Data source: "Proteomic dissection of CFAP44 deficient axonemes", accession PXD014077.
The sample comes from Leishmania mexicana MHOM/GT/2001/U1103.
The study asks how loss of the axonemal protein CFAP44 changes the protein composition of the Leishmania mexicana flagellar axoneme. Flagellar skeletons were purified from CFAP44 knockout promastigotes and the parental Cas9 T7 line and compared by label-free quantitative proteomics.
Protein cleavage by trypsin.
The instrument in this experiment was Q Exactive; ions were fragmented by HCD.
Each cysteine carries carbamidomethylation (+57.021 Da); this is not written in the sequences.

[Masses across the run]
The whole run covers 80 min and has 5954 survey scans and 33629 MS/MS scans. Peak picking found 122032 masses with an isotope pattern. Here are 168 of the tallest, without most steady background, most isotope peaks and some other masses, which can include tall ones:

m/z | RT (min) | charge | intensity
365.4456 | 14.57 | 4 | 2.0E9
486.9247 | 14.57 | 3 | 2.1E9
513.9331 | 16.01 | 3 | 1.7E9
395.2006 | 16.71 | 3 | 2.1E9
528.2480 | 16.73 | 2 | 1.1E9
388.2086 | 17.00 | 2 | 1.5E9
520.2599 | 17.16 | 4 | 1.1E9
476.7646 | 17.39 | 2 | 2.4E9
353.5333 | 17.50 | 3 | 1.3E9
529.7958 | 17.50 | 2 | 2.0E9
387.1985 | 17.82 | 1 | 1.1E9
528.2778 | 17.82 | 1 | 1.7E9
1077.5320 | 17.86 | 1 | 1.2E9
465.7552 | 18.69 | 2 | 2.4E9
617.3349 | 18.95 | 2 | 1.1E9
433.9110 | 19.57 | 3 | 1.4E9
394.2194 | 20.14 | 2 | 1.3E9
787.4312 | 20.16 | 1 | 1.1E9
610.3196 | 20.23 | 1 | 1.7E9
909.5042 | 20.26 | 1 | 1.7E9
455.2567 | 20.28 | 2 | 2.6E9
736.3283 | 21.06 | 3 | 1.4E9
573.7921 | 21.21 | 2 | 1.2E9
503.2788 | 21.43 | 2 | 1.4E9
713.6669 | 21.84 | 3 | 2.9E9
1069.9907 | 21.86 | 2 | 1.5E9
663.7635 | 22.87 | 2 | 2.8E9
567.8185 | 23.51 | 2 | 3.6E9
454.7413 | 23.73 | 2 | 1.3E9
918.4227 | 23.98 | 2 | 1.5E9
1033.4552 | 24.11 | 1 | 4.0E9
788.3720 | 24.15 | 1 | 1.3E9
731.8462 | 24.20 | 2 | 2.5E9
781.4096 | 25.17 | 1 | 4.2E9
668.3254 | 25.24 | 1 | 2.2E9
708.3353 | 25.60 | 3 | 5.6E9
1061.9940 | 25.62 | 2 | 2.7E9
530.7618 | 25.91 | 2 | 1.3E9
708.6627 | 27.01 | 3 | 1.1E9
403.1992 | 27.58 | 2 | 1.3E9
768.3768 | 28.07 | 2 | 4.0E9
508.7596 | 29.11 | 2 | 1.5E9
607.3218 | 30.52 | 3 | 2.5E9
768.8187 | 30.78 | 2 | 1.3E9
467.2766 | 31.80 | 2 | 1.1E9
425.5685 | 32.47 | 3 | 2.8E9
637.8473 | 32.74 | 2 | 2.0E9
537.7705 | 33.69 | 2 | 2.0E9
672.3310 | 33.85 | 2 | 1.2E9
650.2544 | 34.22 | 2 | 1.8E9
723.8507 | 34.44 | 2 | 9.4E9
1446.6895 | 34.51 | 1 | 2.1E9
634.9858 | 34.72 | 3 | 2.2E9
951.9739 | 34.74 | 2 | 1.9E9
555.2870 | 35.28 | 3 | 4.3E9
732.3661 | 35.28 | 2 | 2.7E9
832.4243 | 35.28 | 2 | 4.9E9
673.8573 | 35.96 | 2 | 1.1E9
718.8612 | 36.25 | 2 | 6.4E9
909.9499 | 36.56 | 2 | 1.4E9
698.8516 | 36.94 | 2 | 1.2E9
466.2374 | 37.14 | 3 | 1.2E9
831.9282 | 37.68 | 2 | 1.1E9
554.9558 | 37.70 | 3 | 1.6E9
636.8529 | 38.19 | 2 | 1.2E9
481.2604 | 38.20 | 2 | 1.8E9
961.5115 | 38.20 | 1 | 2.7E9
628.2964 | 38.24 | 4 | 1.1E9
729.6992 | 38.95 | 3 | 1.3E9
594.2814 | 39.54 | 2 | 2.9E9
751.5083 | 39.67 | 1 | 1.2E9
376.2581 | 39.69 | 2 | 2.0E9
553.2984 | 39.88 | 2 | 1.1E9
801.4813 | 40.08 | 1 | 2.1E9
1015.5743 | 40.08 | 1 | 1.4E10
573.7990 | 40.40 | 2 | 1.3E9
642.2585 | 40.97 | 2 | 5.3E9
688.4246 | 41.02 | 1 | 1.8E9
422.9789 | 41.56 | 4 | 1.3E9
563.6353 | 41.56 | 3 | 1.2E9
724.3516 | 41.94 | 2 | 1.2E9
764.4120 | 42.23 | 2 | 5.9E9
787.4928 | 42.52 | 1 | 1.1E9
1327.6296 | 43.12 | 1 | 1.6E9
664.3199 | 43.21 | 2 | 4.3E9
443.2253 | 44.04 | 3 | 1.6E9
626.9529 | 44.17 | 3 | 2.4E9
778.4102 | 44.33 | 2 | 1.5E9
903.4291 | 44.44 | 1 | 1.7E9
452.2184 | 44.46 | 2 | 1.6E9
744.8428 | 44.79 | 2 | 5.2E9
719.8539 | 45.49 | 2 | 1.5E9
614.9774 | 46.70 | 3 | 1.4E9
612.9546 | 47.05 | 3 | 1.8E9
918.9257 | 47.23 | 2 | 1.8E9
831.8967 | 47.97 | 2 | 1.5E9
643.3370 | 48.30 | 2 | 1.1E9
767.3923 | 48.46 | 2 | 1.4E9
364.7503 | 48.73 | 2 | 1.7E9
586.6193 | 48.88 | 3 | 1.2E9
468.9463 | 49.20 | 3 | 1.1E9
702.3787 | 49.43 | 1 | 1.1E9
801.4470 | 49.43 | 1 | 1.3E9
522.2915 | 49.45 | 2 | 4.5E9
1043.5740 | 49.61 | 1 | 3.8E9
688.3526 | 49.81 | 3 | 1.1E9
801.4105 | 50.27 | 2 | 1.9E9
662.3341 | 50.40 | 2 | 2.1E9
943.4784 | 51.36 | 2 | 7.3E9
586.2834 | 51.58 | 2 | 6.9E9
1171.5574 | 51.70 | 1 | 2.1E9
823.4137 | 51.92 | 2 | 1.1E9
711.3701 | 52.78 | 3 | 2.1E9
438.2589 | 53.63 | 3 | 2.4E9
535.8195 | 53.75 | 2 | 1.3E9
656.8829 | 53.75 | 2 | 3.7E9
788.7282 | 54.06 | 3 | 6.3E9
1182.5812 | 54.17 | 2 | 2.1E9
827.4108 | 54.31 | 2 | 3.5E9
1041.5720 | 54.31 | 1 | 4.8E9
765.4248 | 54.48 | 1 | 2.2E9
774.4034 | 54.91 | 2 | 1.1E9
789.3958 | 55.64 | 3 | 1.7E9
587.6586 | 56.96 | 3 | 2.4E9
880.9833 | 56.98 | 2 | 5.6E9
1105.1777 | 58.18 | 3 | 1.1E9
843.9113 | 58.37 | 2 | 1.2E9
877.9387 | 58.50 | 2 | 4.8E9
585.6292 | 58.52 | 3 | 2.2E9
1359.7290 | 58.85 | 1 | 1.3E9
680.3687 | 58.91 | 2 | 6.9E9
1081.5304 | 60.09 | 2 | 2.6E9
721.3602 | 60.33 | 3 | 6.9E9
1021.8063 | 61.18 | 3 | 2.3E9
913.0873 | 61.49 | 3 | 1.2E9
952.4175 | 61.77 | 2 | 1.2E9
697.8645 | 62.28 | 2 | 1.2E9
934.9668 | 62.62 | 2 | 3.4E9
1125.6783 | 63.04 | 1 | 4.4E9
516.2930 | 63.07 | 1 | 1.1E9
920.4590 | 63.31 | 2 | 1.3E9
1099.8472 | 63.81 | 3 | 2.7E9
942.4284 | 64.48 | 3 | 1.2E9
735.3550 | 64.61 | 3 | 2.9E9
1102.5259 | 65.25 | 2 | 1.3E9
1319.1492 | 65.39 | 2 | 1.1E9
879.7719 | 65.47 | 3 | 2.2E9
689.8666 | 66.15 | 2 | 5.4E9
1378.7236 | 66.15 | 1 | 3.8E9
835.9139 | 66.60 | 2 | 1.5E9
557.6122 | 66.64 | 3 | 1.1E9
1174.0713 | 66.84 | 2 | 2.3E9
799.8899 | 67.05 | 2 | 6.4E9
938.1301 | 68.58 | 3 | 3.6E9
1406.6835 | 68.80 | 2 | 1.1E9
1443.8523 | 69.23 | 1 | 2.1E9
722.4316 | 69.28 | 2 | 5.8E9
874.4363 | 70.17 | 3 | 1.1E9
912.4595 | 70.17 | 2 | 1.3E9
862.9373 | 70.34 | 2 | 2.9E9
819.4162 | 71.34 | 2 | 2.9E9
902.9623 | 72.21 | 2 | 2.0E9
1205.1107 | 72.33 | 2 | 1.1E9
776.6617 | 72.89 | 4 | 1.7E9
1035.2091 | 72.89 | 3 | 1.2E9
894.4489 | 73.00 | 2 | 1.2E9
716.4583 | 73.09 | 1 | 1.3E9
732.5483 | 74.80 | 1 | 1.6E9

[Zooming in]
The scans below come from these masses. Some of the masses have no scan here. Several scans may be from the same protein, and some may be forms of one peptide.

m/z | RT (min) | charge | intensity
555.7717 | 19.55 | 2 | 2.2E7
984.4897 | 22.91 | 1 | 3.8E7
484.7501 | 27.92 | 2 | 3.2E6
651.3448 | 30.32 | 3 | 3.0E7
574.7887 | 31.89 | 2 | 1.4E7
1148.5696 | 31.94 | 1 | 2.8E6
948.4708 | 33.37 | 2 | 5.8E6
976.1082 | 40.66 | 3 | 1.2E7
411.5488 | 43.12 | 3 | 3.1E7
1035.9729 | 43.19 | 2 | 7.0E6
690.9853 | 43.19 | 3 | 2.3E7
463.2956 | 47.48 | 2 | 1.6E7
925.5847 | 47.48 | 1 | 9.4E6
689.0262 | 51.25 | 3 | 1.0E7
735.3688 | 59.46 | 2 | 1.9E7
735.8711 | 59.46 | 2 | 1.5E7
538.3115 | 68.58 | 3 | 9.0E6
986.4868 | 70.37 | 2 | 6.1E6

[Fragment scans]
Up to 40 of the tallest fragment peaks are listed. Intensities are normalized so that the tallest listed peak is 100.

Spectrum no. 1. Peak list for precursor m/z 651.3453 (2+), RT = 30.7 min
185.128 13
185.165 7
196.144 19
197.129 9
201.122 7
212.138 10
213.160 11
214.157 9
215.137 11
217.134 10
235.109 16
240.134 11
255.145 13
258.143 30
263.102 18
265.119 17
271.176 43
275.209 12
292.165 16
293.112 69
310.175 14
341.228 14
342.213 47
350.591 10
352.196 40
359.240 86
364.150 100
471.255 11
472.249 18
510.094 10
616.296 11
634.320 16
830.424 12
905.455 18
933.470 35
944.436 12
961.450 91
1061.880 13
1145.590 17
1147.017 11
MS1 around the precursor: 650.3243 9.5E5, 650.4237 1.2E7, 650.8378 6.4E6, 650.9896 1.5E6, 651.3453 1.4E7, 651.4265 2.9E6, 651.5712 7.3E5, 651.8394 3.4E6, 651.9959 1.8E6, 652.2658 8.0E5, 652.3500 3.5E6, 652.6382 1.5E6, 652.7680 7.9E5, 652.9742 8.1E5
Plausible peptides:
  ALRPFTSCPPR 70%
Source protein: Uncharacterized protein (LMXM_09_0520, E9AMQ3), if the peptide is right
Peaks accounted for:
ion	m/z
y8	961.450
y3-NH3	352.196
b8	933.470
b3	341.228
y2-NH3	255.145
b2	185.128
y8-NH3	944.436
y5	616.296

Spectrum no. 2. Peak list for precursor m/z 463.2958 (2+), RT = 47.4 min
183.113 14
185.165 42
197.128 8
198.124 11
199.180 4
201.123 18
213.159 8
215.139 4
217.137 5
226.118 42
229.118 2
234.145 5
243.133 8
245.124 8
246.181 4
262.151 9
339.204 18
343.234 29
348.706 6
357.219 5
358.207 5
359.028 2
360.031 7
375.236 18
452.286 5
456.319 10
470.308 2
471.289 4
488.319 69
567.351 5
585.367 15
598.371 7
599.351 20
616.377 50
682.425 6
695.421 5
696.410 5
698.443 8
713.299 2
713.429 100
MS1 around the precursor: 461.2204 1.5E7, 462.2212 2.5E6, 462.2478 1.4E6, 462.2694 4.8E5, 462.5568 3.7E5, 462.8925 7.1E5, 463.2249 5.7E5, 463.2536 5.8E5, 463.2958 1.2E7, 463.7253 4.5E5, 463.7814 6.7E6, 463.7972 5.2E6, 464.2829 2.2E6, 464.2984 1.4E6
Plausible peptides:
  VLPQLLSR 99%
Source protein: Uncharacterized protein (LMXM_09_0520, E9AMQ3)
Peaks accounted for:
ion	m/z
y6	713.429
y4	488.319
y5	616.377
a2	185.165
internal PQ	226.118
y5-NH3	599.351
y3	375.236
internal LPQ	339.204
internal LS	201.123
internal LS-H2O	183.113
internal PQ-CO	198.124
y2	262.151
b2	213.159
y2-NH3	245.124
y5-H2O	598.371
y6-NH3^2	348.706
y6^2	357.219
y6-NH3	696.410
internal LPQL	452.286
y6-H2O	695.421
y3-NH3	358.207
y4-NH3	471.289
y4-H2O	470.308

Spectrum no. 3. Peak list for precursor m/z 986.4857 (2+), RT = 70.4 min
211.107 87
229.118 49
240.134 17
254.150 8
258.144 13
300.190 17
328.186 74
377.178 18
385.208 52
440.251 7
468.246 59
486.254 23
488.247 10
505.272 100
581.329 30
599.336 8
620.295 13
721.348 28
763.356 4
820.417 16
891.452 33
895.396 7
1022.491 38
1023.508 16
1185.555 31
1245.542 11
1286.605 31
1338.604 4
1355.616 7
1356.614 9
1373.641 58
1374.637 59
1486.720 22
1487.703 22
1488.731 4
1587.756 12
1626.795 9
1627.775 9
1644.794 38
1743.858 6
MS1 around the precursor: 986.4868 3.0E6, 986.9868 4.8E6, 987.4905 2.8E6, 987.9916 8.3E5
Plausible peptides:
  (+42.01)-SVVGTLSTYMAVTDSRDK 99%
Source protein: Glycosomal membrane like protein (LMXM_24_0150, E9AWK4)
Peaks accounted for:
ion	m/z
y4	505.272
b2-H2O	211.107
b3	328.186
y12+i	1374.637
b5-H2O	468.246
y12	1373.641
b4	385.208
b2	229.118
y15	1644.794
y9	1022.491
y8	891.452
y11	1286.605
y10	1185.555
b6-H2O	581.329
y6	721.348
b5	486.254
y13	1486.720
a3	300.190
internal VGT-H2O	240.134
y7	820.417
internal VGT	258.144
y5	620.295
y14	1587.756
y4-NH3	488.247
y15-NH3	1627.775
y12-NH3	1356.614
b6	599.336
y12-H2O	1355.616
y16	1743.858

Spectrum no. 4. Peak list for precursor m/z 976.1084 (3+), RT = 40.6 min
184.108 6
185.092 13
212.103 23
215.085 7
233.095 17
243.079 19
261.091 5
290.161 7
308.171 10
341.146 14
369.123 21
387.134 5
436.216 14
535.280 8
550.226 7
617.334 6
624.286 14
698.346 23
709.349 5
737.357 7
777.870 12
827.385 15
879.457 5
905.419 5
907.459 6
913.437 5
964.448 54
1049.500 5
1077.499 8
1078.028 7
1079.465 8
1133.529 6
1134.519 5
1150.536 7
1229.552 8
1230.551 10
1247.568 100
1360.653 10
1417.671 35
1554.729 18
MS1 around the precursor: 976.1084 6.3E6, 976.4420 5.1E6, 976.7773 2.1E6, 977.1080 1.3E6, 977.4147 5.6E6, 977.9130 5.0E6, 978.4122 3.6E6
Plausible peptides:
  EMGNPNEGGVDASLHGLPADHEYVSSSR via the M+1 peak 85%
Source protein: Uncharacterized protein (LMXM_09_0520, E9AMQ3)
Peaks accounted for:
ion	m/z
y11	1247.568
y8	964.448
y13	1417.671
y6	698.346
internal NP	212.103
b2-H2O	243.079
y14	1554.729
a2	233.095
y7	827.385
y4	436.216
internal PNE	341.146
y11^2	624.286
y14^2	777.870
y11-NH3	1230.551
y12	1360.653
internal LHG	308.171
y9	1079.465
y11-H2O	1229.552
y21^2	1077.499
y5	535.280
internal PADHE	550.226
y22-NH3^2	1133.529
internal NP-CO	184.108
b2	261.091
y17^2	913.437
y13^2	709.349

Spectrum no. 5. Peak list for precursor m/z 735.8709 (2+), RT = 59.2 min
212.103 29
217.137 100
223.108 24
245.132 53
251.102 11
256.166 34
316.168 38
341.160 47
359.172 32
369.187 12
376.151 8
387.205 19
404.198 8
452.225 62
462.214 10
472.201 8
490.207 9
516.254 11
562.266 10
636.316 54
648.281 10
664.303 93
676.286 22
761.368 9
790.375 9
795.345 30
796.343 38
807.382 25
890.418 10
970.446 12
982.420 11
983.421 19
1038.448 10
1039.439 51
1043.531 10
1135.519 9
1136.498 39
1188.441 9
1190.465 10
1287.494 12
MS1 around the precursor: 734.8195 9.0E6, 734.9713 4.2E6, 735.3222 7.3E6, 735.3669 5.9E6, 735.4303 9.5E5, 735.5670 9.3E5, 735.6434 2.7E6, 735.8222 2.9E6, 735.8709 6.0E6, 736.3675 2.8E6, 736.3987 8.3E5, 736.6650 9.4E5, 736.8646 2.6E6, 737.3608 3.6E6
Plausible peptides:
  MLAALYGNPNFMK via the M+1 peak 99%
Source protein: Glycosomal membrane like protein (LMXM_24_0150, E9AWK4)
Peaks accounted for:
ion	m/z
a2	217.137
y5	636.316
b2	245.132
b3	316.168
internal LAA	256.166
internal PNF	359.172
y7	807.382
b4	387.205
y8	970.446
y7^2	404.198

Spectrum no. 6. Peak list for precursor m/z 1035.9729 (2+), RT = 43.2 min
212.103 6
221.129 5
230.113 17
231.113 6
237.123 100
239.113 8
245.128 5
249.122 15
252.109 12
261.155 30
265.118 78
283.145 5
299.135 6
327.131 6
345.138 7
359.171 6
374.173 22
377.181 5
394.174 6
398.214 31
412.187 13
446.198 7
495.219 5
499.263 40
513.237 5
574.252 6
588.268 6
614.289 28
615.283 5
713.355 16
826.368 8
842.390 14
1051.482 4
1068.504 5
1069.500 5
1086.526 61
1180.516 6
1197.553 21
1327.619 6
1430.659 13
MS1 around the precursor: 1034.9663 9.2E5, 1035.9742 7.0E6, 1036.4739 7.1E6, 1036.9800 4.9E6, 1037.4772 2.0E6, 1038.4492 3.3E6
Plausible peptides:
  TYFTQSEQPFEVDTHNK 99%
Source protein: Uncharacterized protein (LMXM_09_0520, E9AMQ3)
Peaks accounted for:
ion	m/z
a2	237.123
b2	265.118
y9	1086.526
y4	499.263
y3	398.214
y2	261.155
y5	614.289
internal PFE	374.173
y10-NH3	1197.553
internal TQ	230.113
y6	713.355
internal FT	249.122
y7	842.390
y12	1430.659
b3	412.187
internal HN	252.109
internal TH	239.113
internal QSE	345.138
internal PFEVD	588.268
internal FTQ-H2O	359.171
internal FT-H2O	231.113
internal TQ-H2O	212.103
internal QSE-H2O	327.131
b3-H2O	394.174
y9-NH3	1069.500
internal FT-CO	221.129
b4	513.237
y9-H2O	1068.504
b4-H2O	495.219
internal PF	245.128
internal FTQ	377.181

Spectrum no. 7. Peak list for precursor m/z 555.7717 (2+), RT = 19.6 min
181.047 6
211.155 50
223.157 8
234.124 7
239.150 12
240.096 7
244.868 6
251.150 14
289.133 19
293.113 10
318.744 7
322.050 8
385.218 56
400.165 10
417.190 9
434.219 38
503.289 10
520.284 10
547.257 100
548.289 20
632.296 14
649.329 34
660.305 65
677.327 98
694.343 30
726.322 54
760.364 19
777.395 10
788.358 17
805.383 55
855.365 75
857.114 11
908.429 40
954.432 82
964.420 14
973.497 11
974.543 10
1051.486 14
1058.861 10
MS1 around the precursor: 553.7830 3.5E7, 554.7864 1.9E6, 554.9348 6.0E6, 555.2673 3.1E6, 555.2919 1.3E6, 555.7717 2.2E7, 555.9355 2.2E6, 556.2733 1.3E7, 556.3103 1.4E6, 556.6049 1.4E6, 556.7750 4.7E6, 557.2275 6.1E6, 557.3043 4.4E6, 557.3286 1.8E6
Plausible peptides:
  RVEYEQMR 99%
Source protein: Uncharacterized protein (LMXM_09_0520, E9AMQ3)
Peaks accounted for:
ion	m/z
precursor-NH3^2	547.257
b5	677.327
y7	954.432
y6	855.365
b5-NH3	660.305
b3	385.218
b6	805.383
y5	726.322
y3	434.219
a5	649.329
b4	548.289
y2-NH3	289.133
b6-NH3	788.358
b2-NH3	239.150
a4	520.284
internal EY	293.113
y3-NH3	417.190

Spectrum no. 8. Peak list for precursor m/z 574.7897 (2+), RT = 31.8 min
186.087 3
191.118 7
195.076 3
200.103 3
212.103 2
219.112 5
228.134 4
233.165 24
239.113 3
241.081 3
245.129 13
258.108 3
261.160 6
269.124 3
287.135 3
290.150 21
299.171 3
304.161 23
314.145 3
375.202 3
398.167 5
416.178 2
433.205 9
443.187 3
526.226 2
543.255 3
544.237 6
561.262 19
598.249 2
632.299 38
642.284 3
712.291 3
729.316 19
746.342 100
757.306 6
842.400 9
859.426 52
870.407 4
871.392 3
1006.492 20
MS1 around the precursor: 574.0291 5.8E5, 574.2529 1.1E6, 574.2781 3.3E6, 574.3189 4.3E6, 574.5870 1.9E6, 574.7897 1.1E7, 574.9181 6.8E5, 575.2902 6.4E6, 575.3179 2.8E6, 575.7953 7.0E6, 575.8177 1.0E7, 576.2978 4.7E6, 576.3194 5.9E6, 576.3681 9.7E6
Plausible peptides:
  AAFLNAQEER 99%
Source protein: Uncharacterized protein (LMXM_09_0520, E9AMQ3)
Peaks accounted for:
ion	m/z
y6	746.342
y7	859.426
y5	632.299
internal FL-CO	233.165
y2	304.161
b3	290.150
y8	1006.492
y6-NH3	729.316
y4	561.262
y3	433.205
y7-NH3	842.400
internal AF-CO	191.118
y4-NH3	544.237
internal FL	261.160
internal AF	219.112
internal LN	228.134
internal QE	258.108
internal NAQ	314.145
internal NA	186.087
internal FLN	375.202
internal LNA	299.171
internal AQ	200.103
internal NAQE	443.187
y2-NH3	287.135
y4-H2O	543.255
y3-NH3	416.178

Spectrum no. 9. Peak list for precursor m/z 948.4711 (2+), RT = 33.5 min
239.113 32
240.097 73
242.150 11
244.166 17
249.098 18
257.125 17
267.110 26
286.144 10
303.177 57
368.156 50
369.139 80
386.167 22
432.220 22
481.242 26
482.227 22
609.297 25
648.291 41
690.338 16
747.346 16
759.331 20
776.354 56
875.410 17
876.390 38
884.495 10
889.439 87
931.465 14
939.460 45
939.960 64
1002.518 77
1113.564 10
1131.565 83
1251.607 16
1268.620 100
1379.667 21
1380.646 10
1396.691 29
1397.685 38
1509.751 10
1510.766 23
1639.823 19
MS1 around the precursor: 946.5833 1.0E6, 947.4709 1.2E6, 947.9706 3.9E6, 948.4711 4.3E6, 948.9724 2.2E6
Plausible peptides:
  QQELQHEILQSEEQR via the M+1 peak 99%
Source protein: Uncharacterized protein (LMXM_09_0520, E9AMQ3)
Peaks accounted for:
ion	m/z
y10	1268.620
y7	889.439
y9	1131.565
b3-NH3	369.139
y8	1002.518
b2-NH3	240.097
precursor-NH3^2+i	939.960
y2	303.177
y6	776.354
b3-H2O	368.156
precursor-NH3^2	939.460
y5	648.291
b7-NH3	876.390
y11+i	1397.685
b2-H2O	239.113
y11	1396.691
internal HE	267.110
b4-H2O	481.242
b5-H2O	609.297
y12+i	1510.766
y3	432.220
b3	386.167
b4-NH3	482.227
y11-NH3	1379.667
y6-NH3	759.331
internal HE-H2O	249.098
b7-H2O	875.410
b2	257.125
b6-NH3	747.346
y11-NH3^2	690.338
y10-NH3	1251.607
internal LQ	242.150
y12	1509.751
y9-H2O	1113.564

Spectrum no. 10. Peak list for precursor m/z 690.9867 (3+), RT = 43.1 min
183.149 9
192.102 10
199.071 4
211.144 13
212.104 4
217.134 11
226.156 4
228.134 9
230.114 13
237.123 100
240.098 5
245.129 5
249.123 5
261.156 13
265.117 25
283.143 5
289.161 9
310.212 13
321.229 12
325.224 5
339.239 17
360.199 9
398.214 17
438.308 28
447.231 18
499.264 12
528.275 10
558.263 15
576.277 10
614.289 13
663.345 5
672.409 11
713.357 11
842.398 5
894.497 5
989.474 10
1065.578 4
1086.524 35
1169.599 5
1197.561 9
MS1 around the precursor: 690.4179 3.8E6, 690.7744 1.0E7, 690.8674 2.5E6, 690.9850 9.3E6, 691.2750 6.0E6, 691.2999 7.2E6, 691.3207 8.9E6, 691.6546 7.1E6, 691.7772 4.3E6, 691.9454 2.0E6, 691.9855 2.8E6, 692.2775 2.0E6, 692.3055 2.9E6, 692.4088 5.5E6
Same neutral mass as scan 6, at another charge and at about the same time. The peaks in common include that scan's b2, y2, y3, y4, y5, y6, y7 and y9.
Plausible peptides:
  TYFTQSEQPFEVDTHNK 99%
Source protein: Uncharacterized protein (LMXM_09_0520, E9AMQ3)
Peaks accounted for:
ion	m/z
a2	237.123
y9	1086.524
b2	265.117
y3	398.214
internal TQ	230.114
y2	261.156
y5	614.289
y4	499.264
y6	713.357
internal PF-CO	217.134
y8	989.474
y10-NH3	1197.561
internal FT	249.123
y7	842.398
internal PF	245.129
internal TQ-H2O	212.104

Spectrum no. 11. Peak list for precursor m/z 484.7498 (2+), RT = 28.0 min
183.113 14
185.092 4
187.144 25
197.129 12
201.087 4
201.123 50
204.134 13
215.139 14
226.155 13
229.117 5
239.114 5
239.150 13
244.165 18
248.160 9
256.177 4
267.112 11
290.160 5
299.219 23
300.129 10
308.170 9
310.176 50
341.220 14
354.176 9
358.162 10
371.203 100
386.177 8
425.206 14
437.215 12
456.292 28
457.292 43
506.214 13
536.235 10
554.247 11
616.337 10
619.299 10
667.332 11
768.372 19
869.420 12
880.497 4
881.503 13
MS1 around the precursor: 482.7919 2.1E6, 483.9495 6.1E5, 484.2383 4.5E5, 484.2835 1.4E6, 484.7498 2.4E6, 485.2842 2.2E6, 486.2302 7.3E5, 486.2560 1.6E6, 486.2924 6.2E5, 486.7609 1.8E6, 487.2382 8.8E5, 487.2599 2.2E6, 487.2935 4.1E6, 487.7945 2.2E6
Plausible peptides:
  VTTLEDYK 99%
Source protein: Uncharacterized protein (LMXM_09_0520, E9AMQ3)
Peaks accounted for:
ion	m/z
b2	201.123
y2	310.176
y6	768.372
y3	425.206
b2-H2O	183.113
y7	869.420
y4	554.247
y5	667.332
y4-H2O	536.235
internal LED	358.162

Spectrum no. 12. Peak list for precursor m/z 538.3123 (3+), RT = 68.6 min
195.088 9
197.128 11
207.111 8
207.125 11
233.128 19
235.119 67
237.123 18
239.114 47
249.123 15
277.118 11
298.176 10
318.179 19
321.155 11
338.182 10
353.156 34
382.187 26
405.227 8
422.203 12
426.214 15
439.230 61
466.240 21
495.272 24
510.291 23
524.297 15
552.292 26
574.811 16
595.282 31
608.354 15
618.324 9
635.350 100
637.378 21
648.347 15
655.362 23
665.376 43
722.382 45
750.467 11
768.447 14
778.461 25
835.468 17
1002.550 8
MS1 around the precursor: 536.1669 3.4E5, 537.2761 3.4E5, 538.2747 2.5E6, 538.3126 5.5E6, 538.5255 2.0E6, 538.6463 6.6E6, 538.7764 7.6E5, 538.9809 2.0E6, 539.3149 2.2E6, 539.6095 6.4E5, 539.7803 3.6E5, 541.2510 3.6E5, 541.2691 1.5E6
Plausible peptides:
  GLPHFLILSPVTYR 99%
Source protein: Uncharacterized protein (LMXM_09_0520, E9AMQ3)
Peaks accounted for:
ion	m/z
y5	635.350
internal PH	235.119
y3	439.230
y6	722.382
b6	665.376
internal PHF	382.187
b5	552.292
b7	778.461
internal LPHF	495.272
a6	637.378
y5^2	318.179
y7	835.468
a5	524.297
internal PHFLI	608.354
y3-NH3	422.203
a7	750.467
internal PV	197.128
y2-NH3	321.155
internal PH-CO	207.125
internal LSP	298.176
y2	338.182
y5-NH3	618.324
b4	405.227

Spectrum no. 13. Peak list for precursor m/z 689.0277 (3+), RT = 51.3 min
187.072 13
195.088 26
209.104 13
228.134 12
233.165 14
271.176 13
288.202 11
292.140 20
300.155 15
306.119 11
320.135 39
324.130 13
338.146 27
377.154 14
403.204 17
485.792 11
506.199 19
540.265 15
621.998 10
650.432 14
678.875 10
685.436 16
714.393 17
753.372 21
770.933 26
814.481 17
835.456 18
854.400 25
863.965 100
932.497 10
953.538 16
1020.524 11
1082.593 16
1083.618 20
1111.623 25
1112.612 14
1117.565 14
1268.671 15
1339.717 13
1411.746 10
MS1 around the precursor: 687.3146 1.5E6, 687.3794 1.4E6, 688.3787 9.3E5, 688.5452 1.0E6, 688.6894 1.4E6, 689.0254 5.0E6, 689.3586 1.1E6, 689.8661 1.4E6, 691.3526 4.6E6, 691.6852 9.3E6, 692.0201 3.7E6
Plausible peptides:
  EAHGELAAWERENAVLLR via the M+1 peak 99%
Source protein: Uncharacterized protein (LMXM_09_0520, E9AMQ3)
Peaks accounted for:
ion	m/z
y15^2	863.965
b3-H2O	320.135
b3	338.146
internal HG	195.088
y13^2	770.933
b5-H2O	506.199
y14^2	835.456
y7	814.481
y12^2	714.393
y9-NH3	1082.593
y6	685.436
y10-NH3	1268.671
internal GEL	300.155
b4-H2O	377.154
y2-NH3	271.176
internal AH	209.104
internal GE	187.072
y11-NH3	1339.717
internal HGE	324.130
internal HGE-H2O	306.119
y2	288.202
y8^2	485.792
y11^2	678.875
y16^2	932.497
y16^3	621.998

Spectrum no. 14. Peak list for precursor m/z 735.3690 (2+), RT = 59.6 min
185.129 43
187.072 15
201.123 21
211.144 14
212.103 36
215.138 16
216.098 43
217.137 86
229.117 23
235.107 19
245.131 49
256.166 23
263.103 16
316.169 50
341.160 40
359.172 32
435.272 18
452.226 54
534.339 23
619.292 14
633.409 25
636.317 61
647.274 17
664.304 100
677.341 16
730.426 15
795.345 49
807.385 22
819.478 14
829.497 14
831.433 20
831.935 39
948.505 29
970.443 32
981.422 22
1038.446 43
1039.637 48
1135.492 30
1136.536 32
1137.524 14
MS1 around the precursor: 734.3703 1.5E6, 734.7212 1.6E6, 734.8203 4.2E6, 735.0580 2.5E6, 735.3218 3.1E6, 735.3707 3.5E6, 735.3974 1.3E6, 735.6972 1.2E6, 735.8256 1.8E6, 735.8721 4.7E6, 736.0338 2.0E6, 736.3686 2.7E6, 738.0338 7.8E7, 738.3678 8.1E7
Plausible peptides:
  MLAALYGNPNFMK 90%
Source protein: Glycosomal membrane like protein (LMXM_24_0150, E9AWK4)
Peaks accounted for:
ion	m/z
a2	217.137
y5	636.317
b3	316.169
b2	245.131
internal PNF	359.172
y8	970.443
internal LAA	256.166
y7	807.385
y5-NH3	619.292
Looks chimeric with: ADFPGWMPDYNR, charge 2, m/z 734.82; its peaks: b2 187.072, y3 452.226, y5 664.304, y6 795.345, y7 981.422, y8 1038.446, y9 1135.492

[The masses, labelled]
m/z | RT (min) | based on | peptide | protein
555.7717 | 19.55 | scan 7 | RVEYEQMR | Uncharacterized protein (E9AMQ3)
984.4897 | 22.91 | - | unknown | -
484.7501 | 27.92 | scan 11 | VTTLEDYK | Uncharacterized protein (E9AMQ3)
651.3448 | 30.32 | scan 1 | ALRPFTSCPPR (uncertain) | Uncharacterized protein (E9AMQ3), if the peptide is right
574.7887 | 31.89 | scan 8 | AAFLNAQEER | Uncharacterized protein (E9AMQ3)
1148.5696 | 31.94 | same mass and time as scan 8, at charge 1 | AAFLNAQEER | Uncharacterized protein (E9AMQ3)
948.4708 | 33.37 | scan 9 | QQELQHEILQSEEQR via the M+1 peak | Uncharacterized protein (E9AMQ3)
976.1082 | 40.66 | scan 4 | EMGNPNEGGVDASLHGLPADHEYVSSSR via the M+1 peak | Uncharacterized protein (E9AMQ3)
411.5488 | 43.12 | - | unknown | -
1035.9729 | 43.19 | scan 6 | TYFTQSEQPFEVDTHNK | Uncharacterized protein (E9AMQ3)
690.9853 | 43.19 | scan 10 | TYFTQSEQPFEVDTHNK | Uncharacterized protein (E9AMQ3)
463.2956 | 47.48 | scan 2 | VLPQLLSR | Uncharacterized protein (E9AMQ3)
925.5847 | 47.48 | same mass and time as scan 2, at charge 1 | VLPQLLSR | Uncharacterized protein (E9AMQ3)
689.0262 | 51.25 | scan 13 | EAHGELAAWERENAVLLR via the M+1 peak | Uncharacterized protein (E9AMQ3)
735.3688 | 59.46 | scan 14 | MLAALYGNPNFMK | Glycosomal membrane like protein (E9AWK4)
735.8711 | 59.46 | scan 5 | MLAALYGNPNFMK via the M+1 peak | Glycosomal membrane like protein (E9AWK4)
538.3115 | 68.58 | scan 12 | GLPHFLILSPVTYR | Uncharacterized protein (E9AMQ3)
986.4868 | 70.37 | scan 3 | (+42.01)-SVVGTLSTYMAVTDSRDK | Glycosomal membrane like protein (E9AWK4)

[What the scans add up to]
- Scans 2, 4, 6, 7, 8, 9, 10, 11, 12 and 13: 9 peptides of Uncharacterized protein (LMXM_09_0520, E9AMQ3). These scans cover residues 98-112, 116-133, 188-204, 215-222, 270-297, 375-382, 412-425, 467-476 and 598-605 of its 770 residues. Scan 1 may belong here too.
- Scans 3, 5 and 14: 2 peptides of Glycosomal membrane like protein (LMXM_24_0150, E9AWK4). These scans cover residues 2-19 and 30-42 of its 220 residues.